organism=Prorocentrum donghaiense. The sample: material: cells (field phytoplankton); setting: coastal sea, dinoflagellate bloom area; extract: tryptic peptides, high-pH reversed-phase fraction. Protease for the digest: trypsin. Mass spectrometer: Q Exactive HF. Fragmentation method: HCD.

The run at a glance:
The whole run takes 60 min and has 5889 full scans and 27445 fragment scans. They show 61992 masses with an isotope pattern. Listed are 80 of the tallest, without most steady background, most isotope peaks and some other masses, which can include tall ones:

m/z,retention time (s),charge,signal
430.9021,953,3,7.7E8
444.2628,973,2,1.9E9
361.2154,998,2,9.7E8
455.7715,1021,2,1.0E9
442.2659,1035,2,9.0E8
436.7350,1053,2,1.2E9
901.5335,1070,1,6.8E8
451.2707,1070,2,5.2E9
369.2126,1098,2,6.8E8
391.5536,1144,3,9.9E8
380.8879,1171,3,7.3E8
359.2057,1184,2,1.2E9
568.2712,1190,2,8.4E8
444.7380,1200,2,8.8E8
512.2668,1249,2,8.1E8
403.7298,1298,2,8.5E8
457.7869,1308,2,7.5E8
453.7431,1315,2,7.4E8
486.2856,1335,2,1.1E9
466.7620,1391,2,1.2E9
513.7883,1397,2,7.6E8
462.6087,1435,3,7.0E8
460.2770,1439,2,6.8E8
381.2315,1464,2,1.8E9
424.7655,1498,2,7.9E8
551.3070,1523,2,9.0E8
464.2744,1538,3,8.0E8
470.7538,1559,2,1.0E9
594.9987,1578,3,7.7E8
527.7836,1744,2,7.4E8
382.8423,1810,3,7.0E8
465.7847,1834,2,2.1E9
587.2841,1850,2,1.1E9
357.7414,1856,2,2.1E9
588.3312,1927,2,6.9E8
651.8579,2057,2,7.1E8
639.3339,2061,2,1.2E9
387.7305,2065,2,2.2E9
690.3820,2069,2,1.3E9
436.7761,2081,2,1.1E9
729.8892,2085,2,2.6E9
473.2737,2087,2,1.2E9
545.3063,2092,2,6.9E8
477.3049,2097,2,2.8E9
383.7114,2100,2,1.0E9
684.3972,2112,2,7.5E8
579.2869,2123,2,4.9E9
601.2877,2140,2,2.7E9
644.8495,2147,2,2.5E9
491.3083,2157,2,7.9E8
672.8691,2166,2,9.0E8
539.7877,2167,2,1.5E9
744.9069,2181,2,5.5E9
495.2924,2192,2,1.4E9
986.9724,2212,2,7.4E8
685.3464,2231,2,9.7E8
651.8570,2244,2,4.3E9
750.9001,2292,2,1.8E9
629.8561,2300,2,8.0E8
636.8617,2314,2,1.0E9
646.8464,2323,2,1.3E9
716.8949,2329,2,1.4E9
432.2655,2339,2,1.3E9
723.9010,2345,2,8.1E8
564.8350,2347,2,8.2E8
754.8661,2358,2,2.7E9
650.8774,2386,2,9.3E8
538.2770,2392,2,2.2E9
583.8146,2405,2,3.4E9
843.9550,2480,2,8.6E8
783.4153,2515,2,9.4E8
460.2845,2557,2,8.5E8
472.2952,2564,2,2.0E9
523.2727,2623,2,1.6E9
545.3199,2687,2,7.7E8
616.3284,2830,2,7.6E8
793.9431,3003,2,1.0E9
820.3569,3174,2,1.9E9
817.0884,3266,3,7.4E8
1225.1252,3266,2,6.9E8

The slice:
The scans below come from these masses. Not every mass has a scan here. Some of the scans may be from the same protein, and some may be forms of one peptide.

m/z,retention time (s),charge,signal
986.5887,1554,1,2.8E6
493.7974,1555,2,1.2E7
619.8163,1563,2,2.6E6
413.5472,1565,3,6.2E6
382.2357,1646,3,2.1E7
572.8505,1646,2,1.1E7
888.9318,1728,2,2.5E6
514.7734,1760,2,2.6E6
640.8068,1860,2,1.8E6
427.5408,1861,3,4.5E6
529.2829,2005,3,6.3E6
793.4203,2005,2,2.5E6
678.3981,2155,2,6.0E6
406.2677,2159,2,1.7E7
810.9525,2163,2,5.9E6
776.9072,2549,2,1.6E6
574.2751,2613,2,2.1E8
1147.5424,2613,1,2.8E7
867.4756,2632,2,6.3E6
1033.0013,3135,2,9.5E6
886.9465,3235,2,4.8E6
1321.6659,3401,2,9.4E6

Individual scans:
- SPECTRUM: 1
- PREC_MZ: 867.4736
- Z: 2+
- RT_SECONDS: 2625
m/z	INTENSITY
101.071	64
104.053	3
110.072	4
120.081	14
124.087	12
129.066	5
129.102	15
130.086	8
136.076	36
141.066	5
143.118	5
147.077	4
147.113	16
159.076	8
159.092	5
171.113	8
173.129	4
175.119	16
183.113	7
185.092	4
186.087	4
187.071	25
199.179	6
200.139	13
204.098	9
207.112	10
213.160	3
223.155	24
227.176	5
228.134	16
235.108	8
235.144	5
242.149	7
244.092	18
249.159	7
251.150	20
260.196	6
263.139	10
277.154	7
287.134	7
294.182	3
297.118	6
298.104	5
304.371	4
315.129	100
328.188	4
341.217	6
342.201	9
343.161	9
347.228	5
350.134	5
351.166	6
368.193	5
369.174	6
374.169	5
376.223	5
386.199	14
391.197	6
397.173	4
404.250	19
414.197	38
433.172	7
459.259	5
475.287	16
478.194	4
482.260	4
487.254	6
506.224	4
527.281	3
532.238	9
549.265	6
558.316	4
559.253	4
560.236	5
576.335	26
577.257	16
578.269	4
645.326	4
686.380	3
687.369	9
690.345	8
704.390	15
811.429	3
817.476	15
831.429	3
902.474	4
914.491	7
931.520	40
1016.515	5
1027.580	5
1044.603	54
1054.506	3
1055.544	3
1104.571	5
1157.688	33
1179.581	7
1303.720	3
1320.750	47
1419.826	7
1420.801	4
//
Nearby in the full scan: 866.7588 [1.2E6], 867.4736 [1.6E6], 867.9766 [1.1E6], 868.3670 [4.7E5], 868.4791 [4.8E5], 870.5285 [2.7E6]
Matched peaks:
| m/z | ion |
|---|---|
| 147.113 | y1 +K |
| 260.196 | y2 +L |
| 347.228 | y3 +S |
| 404.250 | y4 +G |
| 475.287 | y5 +A |
| 576.335 | y6 +T |
| 704.390 | y7 +Q |
| 817.476 | y8 +L |
| 931.520 | y9 +N |
| 1044.603 | y10 +L |
| 1157.688 | y11 +I |
| 1320.750 | y12 +Y |
| 1419.826 | y13 +V |
| 187.071 | b2 +AD |
| 315.129 | b3 +Q |
| 414.197 | b4 +V |
| 577.257 | b5 +Y |
| 690.345 | b6 +I |
| 129.102 | y1-18 |
| 130.086 | y1-17 |
| 686.380 | y7-18 |
| 687.369 | y7-17 |
| 914.491 | y9-17 |
| 1027.580 | y10-17 |
| 1303.720 | y12-17 |
| 297.118 | b3-18 |
| 298.104 | b3-17 |
| 397.173 | b4-17 |
| 559.253 | b5-18 |
| 560.236 | b5-17 |
| 159.076 | a2 |
| 287.134 | a3 |
| 549.265 | a5 |
| 129.066 | int AG |
| 199.179 | int IL-28 |
| 200.139 | int QV-28 |
| 227.176 | int IL |
| 228.134 | int QV |
| 235.144 | int VY-28 |
| 242.149 | int LQ |
| 244.092 | int DQ |
| 249.159 | int YI-28 |
| 263.139 | int VY |
| 277.154 | int YI |
| 341.217 | int ILN |
| 343.161 | int DQV |
| 376.223 | int VYI |
| 391.197 | int QVY |
| 506.224 | int DQVY |
| 101.071 | imm Q |
| 136.076 | imm Y |
Candidate sequences:
* ADQVYILNLQTAGSLK | 99%
From: Uncharacterized protein (PCOR1329_LOCUS72106, A0ABN9WZR1, Prorocentrum cordatum)

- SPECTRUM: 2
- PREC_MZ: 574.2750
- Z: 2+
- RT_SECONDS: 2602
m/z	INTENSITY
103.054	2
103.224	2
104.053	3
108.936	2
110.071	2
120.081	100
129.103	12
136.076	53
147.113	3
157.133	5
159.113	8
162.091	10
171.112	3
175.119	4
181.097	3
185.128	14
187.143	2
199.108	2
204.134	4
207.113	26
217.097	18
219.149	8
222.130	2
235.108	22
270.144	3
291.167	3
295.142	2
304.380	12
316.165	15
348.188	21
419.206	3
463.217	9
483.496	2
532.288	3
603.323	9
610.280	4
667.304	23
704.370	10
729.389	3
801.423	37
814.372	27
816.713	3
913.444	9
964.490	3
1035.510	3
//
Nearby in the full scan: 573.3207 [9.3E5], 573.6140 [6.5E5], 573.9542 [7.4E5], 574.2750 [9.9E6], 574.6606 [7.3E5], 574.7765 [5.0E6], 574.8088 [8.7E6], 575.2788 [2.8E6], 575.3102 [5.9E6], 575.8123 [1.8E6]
Matched peaks:
| m/z | ion |
|---|---|
| 147.113 | y1 +K |
| 204.134 | y2 +G |
| 291.167 | y3 +S |
| 348.188 | y4 +G |
| 463.217 | y5 +D |
| 610.280 | y6 +F |
| 667.304 | y7 +G |
| 814.372 | y8 +F |
| 913.444 | y9 +V |
| 235.108 | b2 +FS |
| 129.103 | y1-18 |
| 217.097 | b2-18 |
| 316.165 | b3-18 |
| 207.113 | a2 |
| 120.081 | imm F |
Candidate sequences:
* FSVFGFDGSGK | 99%
From: Uncharacterized protein (PCOR1329_LOCUS35658, A0ABN9T535, Prorocentrum cordatum)

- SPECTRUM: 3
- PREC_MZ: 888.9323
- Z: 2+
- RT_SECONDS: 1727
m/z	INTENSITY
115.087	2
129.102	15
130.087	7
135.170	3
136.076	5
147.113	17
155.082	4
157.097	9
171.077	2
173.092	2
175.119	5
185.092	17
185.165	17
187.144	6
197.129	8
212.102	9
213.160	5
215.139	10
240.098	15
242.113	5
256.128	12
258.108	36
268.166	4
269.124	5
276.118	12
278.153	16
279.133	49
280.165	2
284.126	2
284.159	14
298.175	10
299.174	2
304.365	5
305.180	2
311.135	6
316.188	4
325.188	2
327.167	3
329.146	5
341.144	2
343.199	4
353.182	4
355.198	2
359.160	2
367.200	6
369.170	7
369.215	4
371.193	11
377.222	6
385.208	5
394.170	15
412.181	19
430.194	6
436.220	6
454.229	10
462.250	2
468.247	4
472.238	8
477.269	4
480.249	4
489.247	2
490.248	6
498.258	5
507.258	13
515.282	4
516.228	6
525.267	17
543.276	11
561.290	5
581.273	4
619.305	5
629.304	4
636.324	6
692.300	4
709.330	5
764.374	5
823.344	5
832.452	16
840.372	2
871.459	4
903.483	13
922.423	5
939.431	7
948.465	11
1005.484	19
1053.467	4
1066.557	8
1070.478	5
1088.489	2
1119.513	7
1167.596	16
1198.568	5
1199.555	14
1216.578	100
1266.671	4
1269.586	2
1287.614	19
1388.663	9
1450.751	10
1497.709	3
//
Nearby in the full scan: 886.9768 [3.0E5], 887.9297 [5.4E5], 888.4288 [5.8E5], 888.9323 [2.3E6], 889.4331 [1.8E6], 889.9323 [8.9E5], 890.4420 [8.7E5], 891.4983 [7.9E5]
Matched peaks:
| m/z | ion |
|---|---|
| 147.113 | y1 +K |
| 278.153 | y2 +M |
| 377.222 | y3 +V |
| 636.324 | y5 +QM |
| 764.374 | y6 +Q |
| 948.465 | y8 +PS |
| 1005.484 | y9 +G |
| 1119.513 | y10 +N |
| 1216.578 | y11 +P |
| 1287.614 | y12 +A |
| 1388.663 | y13 +T |
| 276.118 | b3 +SST |
| 490.248 | b5 +LT |
| 561.290 | b6 +A |
| 1269.586 | b13 |
| 129.102 | y1-18 |
| 130.087 | y1-17 |
| 1198.568 | y11-18 |
| 1199.555 | y11-17 |
| 258.108 | b3-18 |
| 371.193 | b4-18 |
| 472.238 | b5-18 |
| 543.276 | b6-18 |
| 242.113 | int GPS |
| 269.124 | int PNG |
| 298.175 | int TLT-18 |
| 316.188 | int TLT |
Candidate sequences:
* SSTLTAPNGPSQQMVMK | 99%
From: Uncharacterized protein (PCOR1329_LOCUS63255, A0ABN9W3Y1, Prorocentrum cordatum)

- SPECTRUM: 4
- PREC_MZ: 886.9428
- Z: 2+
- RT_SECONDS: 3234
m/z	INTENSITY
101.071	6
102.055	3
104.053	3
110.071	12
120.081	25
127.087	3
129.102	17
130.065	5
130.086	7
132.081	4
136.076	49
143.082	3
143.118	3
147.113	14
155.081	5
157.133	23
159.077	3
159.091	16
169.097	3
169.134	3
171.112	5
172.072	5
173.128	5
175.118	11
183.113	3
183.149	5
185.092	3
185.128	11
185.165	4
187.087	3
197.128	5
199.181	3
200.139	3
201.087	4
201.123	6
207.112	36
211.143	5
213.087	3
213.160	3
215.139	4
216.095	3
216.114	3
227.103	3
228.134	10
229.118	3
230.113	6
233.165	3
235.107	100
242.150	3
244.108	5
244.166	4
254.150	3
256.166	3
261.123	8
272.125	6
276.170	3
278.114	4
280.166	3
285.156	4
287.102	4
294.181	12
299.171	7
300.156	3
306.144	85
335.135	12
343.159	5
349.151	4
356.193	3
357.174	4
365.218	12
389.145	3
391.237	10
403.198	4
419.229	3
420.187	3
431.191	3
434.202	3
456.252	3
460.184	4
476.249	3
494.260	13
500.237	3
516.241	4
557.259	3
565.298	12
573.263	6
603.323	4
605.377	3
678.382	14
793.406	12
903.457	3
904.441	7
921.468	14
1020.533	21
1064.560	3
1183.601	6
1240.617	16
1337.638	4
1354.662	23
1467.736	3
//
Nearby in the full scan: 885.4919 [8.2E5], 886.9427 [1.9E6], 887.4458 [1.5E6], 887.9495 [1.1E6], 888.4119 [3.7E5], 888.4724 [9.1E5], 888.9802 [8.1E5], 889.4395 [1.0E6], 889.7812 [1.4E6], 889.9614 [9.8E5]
Matched peaks:
| m/z | ion |
|---|---|
| 147.113 | y1 +K |
| 294.181 | y2 +F |
| 365.218 | y3 +A |
| 494.260 | y4 +E |
| 565.298 | y5 +A |
| 678.382 | y6 +L |
| 793.406 | y7 +D |
| 921.468 | y8 +Q |
| 1020.533 | y9 +V |
| 1183.601 | y10 +Y |
| 1240.617 | y11 +G |
| 1354.662 | y12 +N |
| 1467.736 | y13 +I |
| 235.107 | b2 +YA |
| 306.144 | b3 +A |
| 419.229 | b4 +I |
| 129.102 | y1-18 |
| 130.086 | y1-17 |
| 276.170 | y2-18 |
| 476.249 | y4-18 |
| 903.457 | y8-18 |
| 904.441 | y8-17 |
| 1337.638 | y12-17 |
| 516.241 | b5-17 |
| 573.263 | b6-17 |
| 207.112 | a2 |
| 143.082 | int AA |
| 157.133 | int AI-28 |
| 172.072 | int NG |
| 185.128 | int AI |
| 200.139 | int IN-28 |
| 201.087 | int AE |
| 201.123 | int DL-28 |
| 228.134 | int IN |
| 229.118 | int DL |
| 256.166 | int AAI |
| 272.125 | int AEA |
| 285.156 | int ING |
| 299.171 | int AIN |
| 300.156 | int DLA |
| 335.135 | int NGY |
| 343.159 | int VQD |
| 356.193 | int AING |
| 357.174 | int QDL |
| 434.202 | int NGYV |
| 101.071 | imm Q |
| 102.055 | imm E |
| 120.081 | imm F |
| 136.076 | imm Y |
Candidate sequences:
* YAAINGYVQDLAEAFK | 99%
From: COP9 signalosome complex subunit 3 (PCOR1329_LOCUS30749, A0ABN9SM58, Prorocentrum cordatum)

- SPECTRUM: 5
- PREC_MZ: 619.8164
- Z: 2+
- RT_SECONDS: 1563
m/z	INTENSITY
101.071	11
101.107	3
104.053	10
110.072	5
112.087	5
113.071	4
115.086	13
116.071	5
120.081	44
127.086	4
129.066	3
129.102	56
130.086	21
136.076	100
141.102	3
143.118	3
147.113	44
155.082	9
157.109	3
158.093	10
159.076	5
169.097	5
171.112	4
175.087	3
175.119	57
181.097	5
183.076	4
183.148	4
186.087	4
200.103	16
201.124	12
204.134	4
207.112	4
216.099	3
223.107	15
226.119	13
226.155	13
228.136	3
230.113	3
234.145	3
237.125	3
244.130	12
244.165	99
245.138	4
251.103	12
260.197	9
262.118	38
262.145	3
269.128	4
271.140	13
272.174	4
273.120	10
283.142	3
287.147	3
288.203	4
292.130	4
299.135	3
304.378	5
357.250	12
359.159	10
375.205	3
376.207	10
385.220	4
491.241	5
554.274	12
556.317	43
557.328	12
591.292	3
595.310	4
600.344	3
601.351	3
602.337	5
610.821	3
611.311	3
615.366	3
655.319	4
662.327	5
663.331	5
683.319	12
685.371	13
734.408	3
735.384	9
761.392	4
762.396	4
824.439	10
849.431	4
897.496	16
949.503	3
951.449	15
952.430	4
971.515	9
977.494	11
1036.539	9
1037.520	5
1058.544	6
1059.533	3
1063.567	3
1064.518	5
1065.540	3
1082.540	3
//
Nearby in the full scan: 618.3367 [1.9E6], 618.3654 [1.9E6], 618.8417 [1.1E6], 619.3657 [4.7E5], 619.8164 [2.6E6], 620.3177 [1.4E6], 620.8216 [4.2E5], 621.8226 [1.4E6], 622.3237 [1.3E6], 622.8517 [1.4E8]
Matched peaks:
| m/z | ion |
|---|---|
| 175.119 | y1 +R |
| 288.203 | y2 +L |
| 556.317 | y5 +PGN |
| 685.371 | y6 +E |
| 251.103 | b2 +YS |
| 554.274 | b4 +FR |
| 683.319 | b5 +E |
| 951.449 | b8 +PGN |
| 1064.518 | b9 +L |
| 157.109 | y1-18 |
| 158.093 | y1-17 |
| 385.220 | y3-17 |
| 824.439 | y7-17 |
| 971.515 | y8-17 |
| 1058.544 | y9-17 |
| 223.107 | a2 |
| 655.319 | a5 |
| 610.821 | precursor-18^2+ |
| 611.311 | precursor-17^2+ |
| 112.087 | imm R-17 |
| 120.081 | imm F |
| 136.076 | imm Y |
Candidate sequences:
* YSFREPGNLR | 98%
From: ABM domain-containing protein (PCOR1329_LOCUS59723, A0ABN9VNT2, Prorocentrum cordatum)

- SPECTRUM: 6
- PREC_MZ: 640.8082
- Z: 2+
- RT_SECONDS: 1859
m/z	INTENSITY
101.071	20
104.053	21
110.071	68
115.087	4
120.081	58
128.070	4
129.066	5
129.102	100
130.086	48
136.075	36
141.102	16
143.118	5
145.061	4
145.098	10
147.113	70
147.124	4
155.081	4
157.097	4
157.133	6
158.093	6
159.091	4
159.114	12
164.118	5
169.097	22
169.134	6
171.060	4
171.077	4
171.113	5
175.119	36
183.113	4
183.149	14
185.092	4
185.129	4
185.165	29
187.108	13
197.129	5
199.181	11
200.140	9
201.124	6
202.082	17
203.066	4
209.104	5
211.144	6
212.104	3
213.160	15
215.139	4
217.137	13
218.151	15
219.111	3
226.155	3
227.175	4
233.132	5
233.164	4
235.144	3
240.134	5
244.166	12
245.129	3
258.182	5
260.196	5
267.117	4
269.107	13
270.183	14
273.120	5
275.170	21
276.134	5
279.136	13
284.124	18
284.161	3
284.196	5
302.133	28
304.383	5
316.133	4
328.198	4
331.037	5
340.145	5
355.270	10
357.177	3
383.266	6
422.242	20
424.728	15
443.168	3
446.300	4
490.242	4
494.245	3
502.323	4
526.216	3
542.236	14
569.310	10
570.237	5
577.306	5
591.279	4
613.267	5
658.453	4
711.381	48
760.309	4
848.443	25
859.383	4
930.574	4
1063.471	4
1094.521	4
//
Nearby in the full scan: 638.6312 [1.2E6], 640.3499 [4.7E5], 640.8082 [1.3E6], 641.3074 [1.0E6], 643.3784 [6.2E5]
Matched peaks:
| m/z | ion |
|---|---|
| 147.113 | y1 +K |
| 218.151 | y2 +A |
| 275.170 | y3 +G |
| 422.242 | y4 +F |
| 569.310 | y5 +F |
| 711.381 | y7 +AA |
| 848.443 | y8 +H |
| 424.728 | y8^2+ |
| 490.242 | y9^2+ +M |
| 1094.521 | y10 +D |
| 591.279 | y11^2+ +S |
| 187.108 | b2 +VS |
| 302.133 | b3 +D |
| 570.237 | b5 +MH |
| 859.383 | b8 +AAF |
| 1063.471 | b10 +FG |
| 129.102 | y1-18 |
| 130.086 | y1-17 |
| 200.140 | y2-18 |
| 201.124 | y2-17 |
| 169.097 | b2-18 |
| 284.124 | b3-18 |
| 159.114 | a2 |
| 101.071 | int GA-28 |
| 129.066 | int GA |
| 203.066 | int SD |
| 209.104 | int HA |
| 219.111 | int AF |
| 269.107 | int MH |
| 276.134 | int FGA |
| 340.145 | int MHA |
| 104.053 | imm M |
| 110.071 | imm H |
| 120.081 | imm F |
Candidate sequences:
* VSDMHAAFFGAK | 99%
From: Uncharacterized protein (PCOR1329_LOCUS57046, A0ABN9VDH7, Prorocentrum cordatum)

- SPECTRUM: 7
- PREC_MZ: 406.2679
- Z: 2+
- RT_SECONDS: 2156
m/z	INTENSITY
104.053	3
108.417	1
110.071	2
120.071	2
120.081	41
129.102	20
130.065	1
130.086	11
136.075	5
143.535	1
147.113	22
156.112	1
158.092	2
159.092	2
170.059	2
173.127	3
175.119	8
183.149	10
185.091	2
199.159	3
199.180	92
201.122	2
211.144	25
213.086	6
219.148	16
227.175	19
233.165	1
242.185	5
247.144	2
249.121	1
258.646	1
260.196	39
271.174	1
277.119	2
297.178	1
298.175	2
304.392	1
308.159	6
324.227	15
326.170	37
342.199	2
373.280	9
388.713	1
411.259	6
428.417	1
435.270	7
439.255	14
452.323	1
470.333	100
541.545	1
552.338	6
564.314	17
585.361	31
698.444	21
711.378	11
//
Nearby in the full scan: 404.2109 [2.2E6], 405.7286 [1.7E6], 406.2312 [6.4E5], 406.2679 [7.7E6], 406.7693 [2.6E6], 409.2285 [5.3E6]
Matched peaks:
| m/z | ion |
|---|---|
| 147.113 | y1 +K |
| 260.196 | y2 +L |
| 373.280 | y3 +L |
| 470.333 | y4 +P |
| 585.361 | y5 +D |
| 698.444 | y6 +L |
| 227.175 | b2 +LL |
| 342.199 | b3 +D |
| 439.255 | b4 +P |
| 552.338 | b5 +L |
| 129.102 | y1-18 |
| 130.086 | y1-17 |
| 242.185 | y2-18 |
| 452.323 | y4-18 |
| 199.180 | a2 |
| 411.259 | a4 |
| 183.149 | int PL-28 |
| 185.091 | int DP-28 |
| 211.144 | int PL |
| 213.086 | int DP |
| 324.227 | int PLL |
| 326.170 | int LDP |
Candidate sequences:
* LLDPLLK | 90%
From: Uncharacterized protein (PCOR1329_LOCUS63255, A0ABN9W3Y1, Prorocentrum cordatum)

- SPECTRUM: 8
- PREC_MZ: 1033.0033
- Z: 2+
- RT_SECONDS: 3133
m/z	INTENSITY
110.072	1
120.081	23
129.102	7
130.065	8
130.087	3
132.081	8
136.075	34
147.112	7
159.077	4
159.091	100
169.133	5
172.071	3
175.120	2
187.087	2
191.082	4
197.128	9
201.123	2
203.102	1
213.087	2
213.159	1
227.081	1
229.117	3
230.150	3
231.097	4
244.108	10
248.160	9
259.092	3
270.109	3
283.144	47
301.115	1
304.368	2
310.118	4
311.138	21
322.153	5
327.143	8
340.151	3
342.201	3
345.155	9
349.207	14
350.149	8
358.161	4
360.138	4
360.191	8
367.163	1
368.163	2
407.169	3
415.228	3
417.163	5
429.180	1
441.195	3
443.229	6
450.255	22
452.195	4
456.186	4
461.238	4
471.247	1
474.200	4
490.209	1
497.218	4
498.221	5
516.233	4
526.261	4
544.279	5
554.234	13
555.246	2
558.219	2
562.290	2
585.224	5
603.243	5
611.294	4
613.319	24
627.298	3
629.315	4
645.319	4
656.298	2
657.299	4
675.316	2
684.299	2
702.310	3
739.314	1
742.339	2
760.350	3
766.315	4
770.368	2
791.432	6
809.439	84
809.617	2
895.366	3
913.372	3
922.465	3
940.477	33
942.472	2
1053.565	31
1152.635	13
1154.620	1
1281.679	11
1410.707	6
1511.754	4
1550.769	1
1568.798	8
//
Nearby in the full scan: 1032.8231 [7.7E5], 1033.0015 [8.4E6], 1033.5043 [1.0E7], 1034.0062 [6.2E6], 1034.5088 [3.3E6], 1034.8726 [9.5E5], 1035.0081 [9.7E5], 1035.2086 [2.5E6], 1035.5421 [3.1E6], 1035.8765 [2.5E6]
Matched peaks:
| m/z | ion |
|---|---|
| 147.112 | y1 +K |
| 248.160 | y2 +T |
| 349.207 | y3 +T |
| 450.255 | y4 +T |
| 613.319 | y5 +Y |
| 809.439 | y7 +PV |
| 940.477 | y8 +M |
| 1053.565 | y9 +L |
| 1152.635 | y10 +V |
| 1281.679 | y11 +E |
| 1410.707 | y12 +E |
| 1511.754 | y13 +T |
| 1568.798 | y14 +G |
| 311.138 | b2 +FY |
| 497.218 | b3 +W |
| 554.234 | b4 +G |
| 913.372 | b7 +TEE |
| 129.102 | y1-18 |
| 130.087 | y1-17 |
| 230.150 | y2-18 |
| 791.432 | y7-18 |
| 922.465 | y8-18 |
| 1550.769 | y14-18 |
| 766.315 | b6-18 |
| 895.366 | b7-18 |
| 283.144 | a2 |
| 159.077 | int GT |
| 169.133 | int PV-28 |
| 197.128 | int PV |
| 201.123 | int EV-28 |
| 203.102 | int TT |
| 213.087 | int TE-18 |
| 213.159 | int VL |
| 229.117 | int EV |
| 231.097 | int TE |
| 244.108 | int WG |
| 259.092 | int EE |
| 322.153 | int YW-28 |
| 327.143 | int WGT-18 |
| 340.151 | int EEV-18 |
| 342.201 | int EVL |
| 345.155 | int WGT |
| 350.149 | int YW |
| 358.161 | int EEV |
| 360.138 | int TEE |
| 360.191 | int PVY |
| 407.169 | int YWG |
| 417.163 | int GTEE |
| 461.238 | int PVYT |
| 471.247 | int EEVL |
| 474.200 | int WGTE |
| 562.290 | int PVYTT |
| 120.081 | imm F |
| 136.075 | imm Y |
| 159.091 | imm W |
Candidate sequences:
* FYWGTEEVLMPVYTTTK | 75%

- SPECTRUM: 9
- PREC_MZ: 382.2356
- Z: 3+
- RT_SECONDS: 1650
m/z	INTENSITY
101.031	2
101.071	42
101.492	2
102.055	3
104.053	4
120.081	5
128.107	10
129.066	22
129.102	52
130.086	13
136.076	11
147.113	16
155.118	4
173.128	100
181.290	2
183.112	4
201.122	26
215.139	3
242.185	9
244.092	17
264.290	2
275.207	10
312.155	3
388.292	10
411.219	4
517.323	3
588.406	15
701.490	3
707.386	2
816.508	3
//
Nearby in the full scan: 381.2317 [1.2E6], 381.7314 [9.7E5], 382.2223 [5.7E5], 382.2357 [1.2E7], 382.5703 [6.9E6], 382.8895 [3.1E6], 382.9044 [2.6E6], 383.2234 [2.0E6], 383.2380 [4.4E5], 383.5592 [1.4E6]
Matched peaks:
| m/z | ion |
|---|---|
| 147.113 | y1 +K |
| 275.207 | y2 +K |
| 388.292 | y3 +L |
| 588.406 | y5 +TV |
| 701.490 | y6 +L |
| 816.508 | y7 +D |
| 201.122 | b2 +TV |
| 129.102 | y1-18 |
| 130.086 | y1-17 |
| 183.112 | b2-18 |
| 173.128 | a2 |
| 101.071 | int GA-28 |
| 129.066 | int GA |
| 215.139 | int LT |
| 242.185 | int LK |
| 244.092 | int GAD |
Candidate sequences:
* TVGADLTVLKK | 99%
From: DUF4079 domain-containing protein (PCOR1329_LOCUS54671, A0ABN9V6S0, Prorocentrum cordatum)

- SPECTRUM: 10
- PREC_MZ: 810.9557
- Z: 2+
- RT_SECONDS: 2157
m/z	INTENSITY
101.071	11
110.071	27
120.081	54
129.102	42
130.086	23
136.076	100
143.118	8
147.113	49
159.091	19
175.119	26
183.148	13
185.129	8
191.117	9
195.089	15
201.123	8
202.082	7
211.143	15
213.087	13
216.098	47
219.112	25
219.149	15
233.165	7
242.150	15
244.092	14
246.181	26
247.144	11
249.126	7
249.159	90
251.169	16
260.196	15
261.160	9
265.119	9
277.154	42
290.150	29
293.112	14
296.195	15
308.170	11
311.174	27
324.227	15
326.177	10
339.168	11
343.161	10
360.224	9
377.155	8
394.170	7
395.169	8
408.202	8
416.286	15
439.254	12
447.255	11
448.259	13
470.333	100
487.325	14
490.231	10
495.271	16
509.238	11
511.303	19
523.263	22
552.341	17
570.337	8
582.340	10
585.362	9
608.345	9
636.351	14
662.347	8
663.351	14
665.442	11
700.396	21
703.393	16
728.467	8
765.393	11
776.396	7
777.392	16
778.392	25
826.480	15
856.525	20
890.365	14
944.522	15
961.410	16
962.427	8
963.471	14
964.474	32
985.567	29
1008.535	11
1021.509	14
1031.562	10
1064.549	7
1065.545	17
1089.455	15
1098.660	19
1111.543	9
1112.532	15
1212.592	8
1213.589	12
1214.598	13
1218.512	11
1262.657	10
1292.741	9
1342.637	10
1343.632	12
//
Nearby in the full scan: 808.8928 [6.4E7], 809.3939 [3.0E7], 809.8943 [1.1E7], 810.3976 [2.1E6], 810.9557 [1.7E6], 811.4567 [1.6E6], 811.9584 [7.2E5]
Matched peaks:
| m/z | ion |
|---|---|
| 147.113 | y1 +K |
| 246.181 | y2 +V |
| 416.286 | y4 +GL |
| 487.325 | y5 +A |
| 728.467 | y8 +AGI |
| 856.525 | y10 +GA |
| 985.567 | y11 +E |
| 1098.660 | y12 +L |
| 1292.741 | y14 +GH |
| 216.098 | b2 +TN |
| 523.263 | b5 +IGH |
| 636.351 | b6 +L |
| 765.393 | b7 +E |
| 964.474 | b10 +GAA |
| 1021.509 | b11 +G |
| 1262.657 | b14 +IAG |
| 129.102 | y1-18 |
| 130.086 | y1-17 |
| 311.174 | b3-18 |
| 495.271 | a5 |
| 242.150 | int AGI |
| 308.170 | int IGH |
| 110.071 | imm H |
Candidate sequences:
* TNIGHLEGAAGIAGLVK | 99%
From: Uncharacterized protein (PCOR1329_LOCUS63255, A0ABN9W3Y1, Prorocentrum cordatum)

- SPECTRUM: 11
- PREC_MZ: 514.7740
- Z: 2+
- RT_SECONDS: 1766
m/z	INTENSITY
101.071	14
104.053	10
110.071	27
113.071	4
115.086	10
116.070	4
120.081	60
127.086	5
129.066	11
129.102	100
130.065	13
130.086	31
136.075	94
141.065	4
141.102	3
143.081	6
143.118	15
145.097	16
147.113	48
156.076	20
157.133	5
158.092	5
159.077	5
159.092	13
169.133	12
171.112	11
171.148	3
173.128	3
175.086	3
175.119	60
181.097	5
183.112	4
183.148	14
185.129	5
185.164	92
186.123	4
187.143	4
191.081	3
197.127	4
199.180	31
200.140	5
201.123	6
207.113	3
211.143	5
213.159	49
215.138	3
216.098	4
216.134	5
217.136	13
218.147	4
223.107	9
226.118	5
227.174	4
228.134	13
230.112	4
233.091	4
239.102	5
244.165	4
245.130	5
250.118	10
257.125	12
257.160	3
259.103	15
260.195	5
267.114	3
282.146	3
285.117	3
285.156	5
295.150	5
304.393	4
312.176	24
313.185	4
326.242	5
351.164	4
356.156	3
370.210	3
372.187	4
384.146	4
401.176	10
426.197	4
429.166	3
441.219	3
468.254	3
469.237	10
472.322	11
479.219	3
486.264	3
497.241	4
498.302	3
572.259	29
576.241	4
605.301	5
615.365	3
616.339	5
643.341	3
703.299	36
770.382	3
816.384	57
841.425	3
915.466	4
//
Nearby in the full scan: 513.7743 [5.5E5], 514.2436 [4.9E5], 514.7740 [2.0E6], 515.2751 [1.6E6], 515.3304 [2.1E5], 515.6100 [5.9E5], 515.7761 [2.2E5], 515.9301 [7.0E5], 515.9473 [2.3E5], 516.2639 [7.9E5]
Matched peaks:
| m/z | ion |
|---|---|
| 175.119 | y1 +R |
| 312.176 | y2 +H |
| 441.219 | y3 +E |
| 572.259 | y4 +M |
| 703.299 | y5 +M |
| 816.384 | y6 +L |
| 213.159 | b2 +LV |
| 326.242 | b3 +L |
| 158.092 | y1-17 |
| 295.150 | y2-17 |
| 185.164 | a2 |
| 104.053 | imm M |
| 110.071 | imm H |
Candidate sequences:
* LVLMMEHR | 99%
From: Uncharacterized protein (PCOR1329_LOCUS63255, A0ABN9W3Y1, Prorocentrum cordatum)

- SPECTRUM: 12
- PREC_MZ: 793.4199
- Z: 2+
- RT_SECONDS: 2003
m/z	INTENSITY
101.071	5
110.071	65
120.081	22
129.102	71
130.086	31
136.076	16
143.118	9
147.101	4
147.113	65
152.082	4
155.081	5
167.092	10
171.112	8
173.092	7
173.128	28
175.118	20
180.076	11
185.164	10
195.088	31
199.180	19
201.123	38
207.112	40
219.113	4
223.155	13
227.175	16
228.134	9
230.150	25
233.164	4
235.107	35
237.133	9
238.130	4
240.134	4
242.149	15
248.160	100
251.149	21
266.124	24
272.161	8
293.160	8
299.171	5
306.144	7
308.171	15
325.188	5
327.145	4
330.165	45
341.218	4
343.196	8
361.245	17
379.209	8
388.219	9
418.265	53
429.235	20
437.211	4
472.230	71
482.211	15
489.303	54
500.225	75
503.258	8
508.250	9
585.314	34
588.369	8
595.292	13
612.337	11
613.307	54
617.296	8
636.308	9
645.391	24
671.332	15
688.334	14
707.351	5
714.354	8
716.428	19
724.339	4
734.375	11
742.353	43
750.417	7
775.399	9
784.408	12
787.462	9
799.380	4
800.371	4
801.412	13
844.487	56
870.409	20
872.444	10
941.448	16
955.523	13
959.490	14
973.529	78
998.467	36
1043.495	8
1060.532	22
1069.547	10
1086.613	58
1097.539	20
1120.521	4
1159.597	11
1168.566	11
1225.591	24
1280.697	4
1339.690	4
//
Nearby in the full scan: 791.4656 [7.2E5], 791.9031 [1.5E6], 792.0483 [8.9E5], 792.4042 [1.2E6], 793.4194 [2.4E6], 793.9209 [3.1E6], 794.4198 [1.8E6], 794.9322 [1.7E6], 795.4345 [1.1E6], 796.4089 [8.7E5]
Matched peaks:
| m/z | ion |
|---|---|
| 147.113 | y1 +K |
| 248.160 | y2 +T |
| 361.245 | y3 +L |
| 418.265 | y4 +G |
| 489.303 | y5 +A |
| 588.369 | y6 +V |
| 645.391 | y7 +G |
| 716.428 | y8 +A |
| 787.462 | y9 +A |
| 844.487 | y10 +G |
| 973.529 | y11 +E |
| 1086.613 | y12 +L |
| 612.337 | y13^2+ +H |
| 1280.697 | y14 +G |
| 235.107 | b2 +SF |
| 306.144 | b3 +A |
| 500.225 | b5 +GH |
| 613.307 | b6 +L |
| 742.353 | b7 +E |
| 870.409 | b9 +GA |
| 941.448 | b10 +A |
| 998.467 | b11 +G |
| 1097.539 | b12 +V |
| 1168.566 | b13 +A |
| 1225.591 | b14 +G |
| 129.102 | y1-18 |
| 130.086 | y1-17 |
| 230.150 | y2-18 |
| 955.523 | y11-18 |
| 482.211 | b5-18 |
| 595.292 | b6-18 |
| 724.339 | b7-18 |
| 207.112 | a2 |
| 472.230 | a5 |
| 585.314 | a6 |
| 714.354 | a7 |
| 1069.547 | a12 |
| 784.408 | precursor-18^2+ |
| 143.118 | int VA-28 |
| 167.092 | int GH-28 |
| 171.112 | int VA |
| 195.088 | int GH |
| 219.113 | int FA |
| 223.155 | int HL-28 |
| 228.134 | int AGV |
| 242.149 | int AGL |
| 251.149 | int HL |
| 266.124 | int AGH |
| 272.161 | int GLT |
| 299.171 | int AAGV |
| 308.171 | int GHL |
| 341.218 | int VAGL |
| 343.196 | int AGLT |
| 379.209 | int AGHL |
| 437.211 | int GHLE |
| 110.071 | imm H |
| 120.081 | imm F |
Candidate sequences:
* SFAGHLEGAAGVAGLTK | 99%
From: Uncharacterized protein (PCOR1329_LOCUS63255, A0ABN9W3Y1, Prorocentrum cordatum)

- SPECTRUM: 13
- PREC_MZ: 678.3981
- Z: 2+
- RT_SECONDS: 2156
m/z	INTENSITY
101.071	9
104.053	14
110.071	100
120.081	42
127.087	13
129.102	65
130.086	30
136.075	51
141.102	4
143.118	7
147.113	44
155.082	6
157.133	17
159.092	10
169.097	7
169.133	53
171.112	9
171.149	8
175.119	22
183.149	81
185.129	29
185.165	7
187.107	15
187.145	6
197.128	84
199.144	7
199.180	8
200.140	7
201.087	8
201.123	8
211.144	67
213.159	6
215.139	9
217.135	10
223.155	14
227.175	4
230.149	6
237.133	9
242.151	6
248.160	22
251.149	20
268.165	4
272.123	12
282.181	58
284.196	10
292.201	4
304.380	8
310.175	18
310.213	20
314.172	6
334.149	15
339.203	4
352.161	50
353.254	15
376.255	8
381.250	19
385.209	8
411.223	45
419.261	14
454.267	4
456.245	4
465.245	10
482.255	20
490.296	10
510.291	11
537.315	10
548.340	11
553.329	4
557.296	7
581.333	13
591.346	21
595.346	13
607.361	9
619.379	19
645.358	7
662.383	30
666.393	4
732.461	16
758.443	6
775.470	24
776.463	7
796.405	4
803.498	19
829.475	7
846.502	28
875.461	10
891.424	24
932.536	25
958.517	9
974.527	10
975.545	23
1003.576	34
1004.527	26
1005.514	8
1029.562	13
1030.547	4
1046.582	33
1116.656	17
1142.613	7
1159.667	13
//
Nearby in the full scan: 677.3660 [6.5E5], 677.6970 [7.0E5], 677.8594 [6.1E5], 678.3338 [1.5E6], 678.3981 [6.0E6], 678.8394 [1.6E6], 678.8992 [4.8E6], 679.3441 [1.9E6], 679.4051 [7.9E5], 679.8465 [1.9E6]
Matched peaks:
| m/z | ion |
|---|---|
| 147.113 | y1 +K |
| 248.160 | y2 +T |
| 419.261 | y3 +K[Carbamyl] |
| 490.296 | y4 +A |
| 591.346 | y5 +T |
| 662.383 | y6 +A |
| 775.470 | y7 +L |
| 846.502 | y8 +A |
| 975.545 | y9 +E |
| 1046.582 | y10 +A |
| 1159.667 | y11 +L |
| 197.128 | b2 +VP |
| 310.213 | b3 +L |
| 381.250 | b4 +A |
| 510.291 | b5 +E |
| 581.333 | b6 +A |
| 129.102 | y1-18 |
| 130.086 | y1-17 |
| 230.149 | y2-18 |
| 645.358 | y6-17 |
| 758.443 | y7-17 |
| 829.475 | y8-17 |
| 958.517 | y9-17 |
| 1029.562 | y10-17 |
| 292.201 | b3-18 |
| 169.133 | a2 |
| 353.254 | a4 |
| 272.123 | int AEA |
| 282.181 | int PLA |
| 314.172 | int LAE |
| 385.209 | int LAEA |
| 411.223 | int PLAE |
| 595.346 | int PLAEAL |
Candidate sequences:
* VPLAEALATAK[Carbamyl]TK | 90%
From: Uncharacterized protein (PCOR1329_LOCUS57046, A0ABN9VDH7, Prorocentrum cordatum)

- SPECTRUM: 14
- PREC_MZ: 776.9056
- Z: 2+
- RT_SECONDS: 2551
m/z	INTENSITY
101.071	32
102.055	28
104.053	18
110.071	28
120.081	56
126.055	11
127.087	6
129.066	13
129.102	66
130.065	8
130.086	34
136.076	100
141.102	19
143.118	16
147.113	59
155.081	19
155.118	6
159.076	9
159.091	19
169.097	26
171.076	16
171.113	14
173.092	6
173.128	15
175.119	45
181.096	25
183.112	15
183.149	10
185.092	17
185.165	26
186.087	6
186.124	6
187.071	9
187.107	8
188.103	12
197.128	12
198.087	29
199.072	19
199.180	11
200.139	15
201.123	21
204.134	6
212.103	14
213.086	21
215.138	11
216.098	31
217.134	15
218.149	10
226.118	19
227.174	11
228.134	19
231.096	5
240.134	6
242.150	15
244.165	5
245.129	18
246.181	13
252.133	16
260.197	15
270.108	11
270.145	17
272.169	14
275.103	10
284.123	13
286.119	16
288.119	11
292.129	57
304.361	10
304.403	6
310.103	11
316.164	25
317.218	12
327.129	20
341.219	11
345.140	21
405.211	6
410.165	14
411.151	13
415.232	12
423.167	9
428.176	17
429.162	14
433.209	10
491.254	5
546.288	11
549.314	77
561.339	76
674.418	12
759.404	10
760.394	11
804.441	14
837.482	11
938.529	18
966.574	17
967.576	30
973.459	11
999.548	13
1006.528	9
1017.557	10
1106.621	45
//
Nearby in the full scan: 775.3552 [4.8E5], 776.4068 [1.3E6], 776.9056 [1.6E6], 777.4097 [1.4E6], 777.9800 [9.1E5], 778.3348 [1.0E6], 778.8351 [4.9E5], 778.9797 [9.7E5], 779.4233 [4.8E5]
Matched peaks:
| m/z | ion |
|---|---|
| 147.113 | y1 +K |
| 246.181 | y2 +V |
| 317.218 | y3 +A |
| 561.339 | y5 +PF |
| 674.418 | y6 +L |
| 837.482 | y7 +Y |
| 938.529 | y8 +T |
| 1106.621 | y10 +PA |
| 216.098 | b2 +QS |
| 345.140 | b3 +E |
| 129.102 | y1-18 |
| 130.086 | y1-17 |
| 198.087 | b2-18 |
| 199.072 | b2-17 |
| 327.129 | b3-18 |
| 428.176 | b4-18 |
| 429.162 | b4-17 |
| 973.459 | b9-18 |
| 101.071 | a1 |
| 188.103 | a2 |
| 252.133 | int TPA-18 |
| 270.145 | int TPA |
| 316.164 | int PFA |
| 415.232 | int PFAV |
| 433.209 | int PATY |
| 546.288 | int PATYL |
| 102.055 | imm E |
| 120.081 | imm F |
| 136.076 | imm Y |
Candidate sequences:
* QSETPATYLPFAVK at M+1 | 99%
From: Uncharacterized protein (PCOR1329_LOCUS63255, A0ABN9W3Y1, Prorocentrum cordatum)

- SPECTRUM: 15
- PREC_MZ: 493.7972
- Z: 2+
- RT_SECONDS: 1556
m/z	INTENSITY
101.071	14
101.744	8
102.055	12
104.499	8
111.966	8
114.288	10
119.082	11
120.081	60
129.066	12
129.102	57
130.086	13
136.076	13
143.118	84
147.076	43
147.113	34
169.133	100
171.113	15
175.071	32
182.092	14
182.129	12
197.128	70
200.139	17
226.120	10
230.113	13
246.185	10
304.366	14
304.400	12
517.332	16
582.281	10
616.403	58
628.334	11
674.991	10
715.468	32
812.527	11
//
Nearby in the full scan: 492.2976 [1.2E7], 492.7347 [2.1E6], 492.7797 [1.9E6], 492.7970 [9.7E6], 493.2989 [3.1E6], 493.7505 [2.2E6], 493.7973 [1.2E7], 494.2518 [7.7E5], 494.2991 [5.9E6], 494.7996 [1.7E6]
Matched peaks:
| m/z | ion |
|---|---|
| 147.113 | y1 +K |
| 246.185 | y2 +V |
| 517.332 | y5 +LGT |
| 616.403 | y6 +V |
| 715.468 | y7 +V |
| 812.527 | y8 +P |
| 175.071 | b2 +SS |
| 129.102 | y1-18 |
| 130.086 | y1-17 |
| 147.076 | a2 |
Candidate sequences:
* SSPVVLGTVK | 95%
From: Uncharacterized protein (PCOR1329_LOCUS63255, A0ABN9W3Y1, Prorocentrum cordatum)

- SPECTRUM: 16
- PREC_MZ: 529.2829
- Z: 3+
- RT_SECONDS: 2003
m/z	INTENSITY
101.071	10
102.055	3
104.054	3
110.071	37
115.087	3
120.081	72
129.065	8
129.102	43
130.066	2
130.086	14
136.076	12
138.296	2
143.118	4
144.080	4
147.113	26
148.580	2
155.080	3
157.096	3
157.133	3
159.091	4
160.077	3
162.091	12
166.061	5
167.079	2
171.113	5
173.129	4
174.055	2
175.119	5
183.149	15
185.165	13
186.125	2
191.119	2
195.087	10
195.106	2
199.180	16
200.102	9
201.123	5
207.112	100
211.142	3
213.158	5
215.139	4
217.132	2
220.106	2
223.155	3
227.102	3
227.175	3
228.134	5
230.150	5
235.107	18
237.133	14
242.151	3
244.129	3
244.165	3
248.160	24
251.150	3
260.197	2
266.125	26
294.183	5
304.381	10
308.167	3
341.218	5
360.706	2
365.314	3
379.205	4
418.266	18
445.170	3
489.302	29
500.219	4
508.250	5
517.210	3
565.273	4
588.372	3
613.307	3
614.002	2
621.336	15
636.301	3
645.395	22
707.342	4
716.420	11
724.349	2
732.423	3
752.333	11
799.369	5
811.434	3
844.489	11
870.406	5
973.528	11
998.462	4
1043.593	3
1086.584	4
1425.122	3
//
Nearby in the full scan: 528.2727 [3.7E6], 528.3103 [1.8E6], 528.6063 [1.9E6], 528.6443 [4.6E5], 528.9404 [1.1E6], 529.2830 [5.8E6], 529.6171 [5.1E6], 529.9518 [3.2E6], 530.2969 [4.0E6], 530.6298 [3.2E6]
Same neutral mass as scan 12, in a different charge state and at about the same time. The peaks in common include scan 12's y2, y4, y5, y6, y7, y8, y10 and y11.
Matched peaks:
| m/z | ion |
|---|---|
| 147.113 | y1 +K |
| 248.160 | y2 +T |
| 418.266 | y4 +GL |
| 489.302 | y5 +A |
| 588.372 | y6 +V |
| 645.395 | y7 +G |
| 716.420 | y8 +A |
| 844.489 | y10 +GA |
| 973.528 | y11 +E |
| 235.107 | b2 +SF |
| 500.219 | b5 +AGH |
| 613.307 | b6 +L |
| 799.369 | b8 +EG |
| 870.406 | b9 +A |
| 998.462 | b11 +AG |
| 129.102 | y1-18 |
| 130.086 | y1-17 |
| 230.150 | y2-18 |
| 201.123 | y4-17^2+ |
| 724.349 | b7-18 |
| 207.112 | a2 |
| 101.071 | int AG-28 |
| 129.065 | int AG |
| 143.118 | int VA-28 |
| 157.096 | int GV |
| 171.113 | int VA |
| 195.087 | int GH |
| 200.102 | int GAA |
| 215.139 | int LT |
| 223.155 | int HL-28 |
| 228.134 | int AGV |
| 242.151 | int AGL |
| 251.150 | int HL |
| 266.125 | int AGH |
| 341.218 | int VAGL |
| 379.205 | int AGHL |
| 102.055 | imm E |
| 110.071 | imm H |
| 120.081 | imm F |
Candidate sequences:
* SFAGHLEGAAGVAGLTK | 99%
From: Uncharacterized protein (PCOR1329_LOCUS63255, A0ABN9W3Y1, Prorocentrum cordatum)

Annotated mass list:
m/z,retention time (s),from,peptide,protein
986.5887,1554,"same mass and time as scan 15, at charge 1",SSPVVLGTVK,Uncharacterized protein (A0ABN9W3Y1)
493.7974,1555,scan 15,SSPVVLGTVK,Uncharacterized protein (A0ABN9W3Y1)
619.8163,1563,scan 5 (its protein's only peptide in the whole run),YSFREPGNLR,ABM domain-containing protein (A0ABN9VNT2) (rests on one peptide)
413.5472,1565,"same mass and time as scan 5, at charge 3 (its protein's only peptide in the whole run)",YSFREPGNLR,ABM domain-containing protein (A0ABN9VNT2) (rests on one peptide)
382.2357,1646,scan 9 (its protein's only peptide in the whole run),TVGADLTVLKK,DUF4079 domain-containing protein (A0ABN9V6S0) (rests on one peptide)
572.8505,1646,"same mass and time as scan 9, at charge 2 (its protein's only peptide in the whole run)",TVGADLTVLKK,DUF4079 domain-containing protein (A0ABN9V6S0) (rests on one peptide)
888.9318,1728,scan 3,SSTLTAPNGPSQQMVMK,Uncharacterized protein (A0ABN9W3Y1)
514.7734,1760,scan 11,LVLMMEHR,Uncharacterized protein (A0ABN9W3Y1)
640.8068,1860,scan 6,VSDMHAAFFGAK,Uncharacterized protein (A0ABN9VDH7)
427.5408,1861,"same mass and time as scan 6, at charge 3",VSDMHAAFFGAK,Uncharacterized protein (A0ABN9VDH7)
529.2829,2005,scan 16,SFAGHLEGAAGVAGLTK,Uncharacterized protein (A0ABN9W3Y1)
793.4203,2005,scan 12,SFAGHLEGAAGVAGLTK,Uncharacterized protein (A0ABN9W3Y1)
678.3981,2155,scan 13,VPLAEALATAK[Carbamyl]TK,Uncharacterized protein (A0ABN9VDH7)
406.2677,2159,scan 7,LLDPLLK,Uncharacterized protein (A0ABN9W3Y1)
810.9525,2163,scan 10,TNIGHLEGAAGIAGLVK,Uncharacterized protein (A0ABN9W3Y1)
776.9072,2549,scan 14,QSETPATYLPFAVK at M+1,Uncharacterized protein (A0ABN9W3Y1)
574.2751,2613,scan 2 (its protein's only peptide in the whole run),FSVFGFDGSGK,Uncharacterized protein (A0ABN9T535) (rests on one peptide)
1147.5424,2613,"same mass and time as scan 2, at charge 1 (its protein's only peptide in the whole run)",FSVFGFDGSGK,Uncharacterized protein (A0ABN9T535) (rests on one peptide)
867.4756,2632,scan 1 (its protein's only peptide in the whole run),ADQVYILNLQTAGSLK,Uncharacterized protein (A0ABN9WZR1) (rests on one peptide)
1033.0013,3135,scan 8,FYWGTEEVLMPVYTTTK (uncertain),-
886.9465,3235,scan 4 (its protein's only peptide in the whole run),YAAINGYVQDLAEAFK,COP9 signalosome complex subunit 3 (A0ABN9SM58) (rests on one peptide)
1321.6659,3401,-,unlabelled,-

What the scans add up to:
- Scans 3, 7, 10, 11, 12, 14, 15 and 16: 7 peptides of Uncharacterized protein (PCOR1329_LOCUS63255, A0ABN9W3Y1, Prorocentrum cordatum). These scans cover residues 1816-1829, 3093-3119, 3237-3243, 8842-8866 and 11547-11563 of its 15912 residues.
- Scans 6 and 13: 2 peptides of Uncharacterized protein (PCOR1329_LOCUS57046, A0ABN9VDH7, Prorocentrum cordatum). These scans cover residues 139-151 and 182-193 of its 193 residues.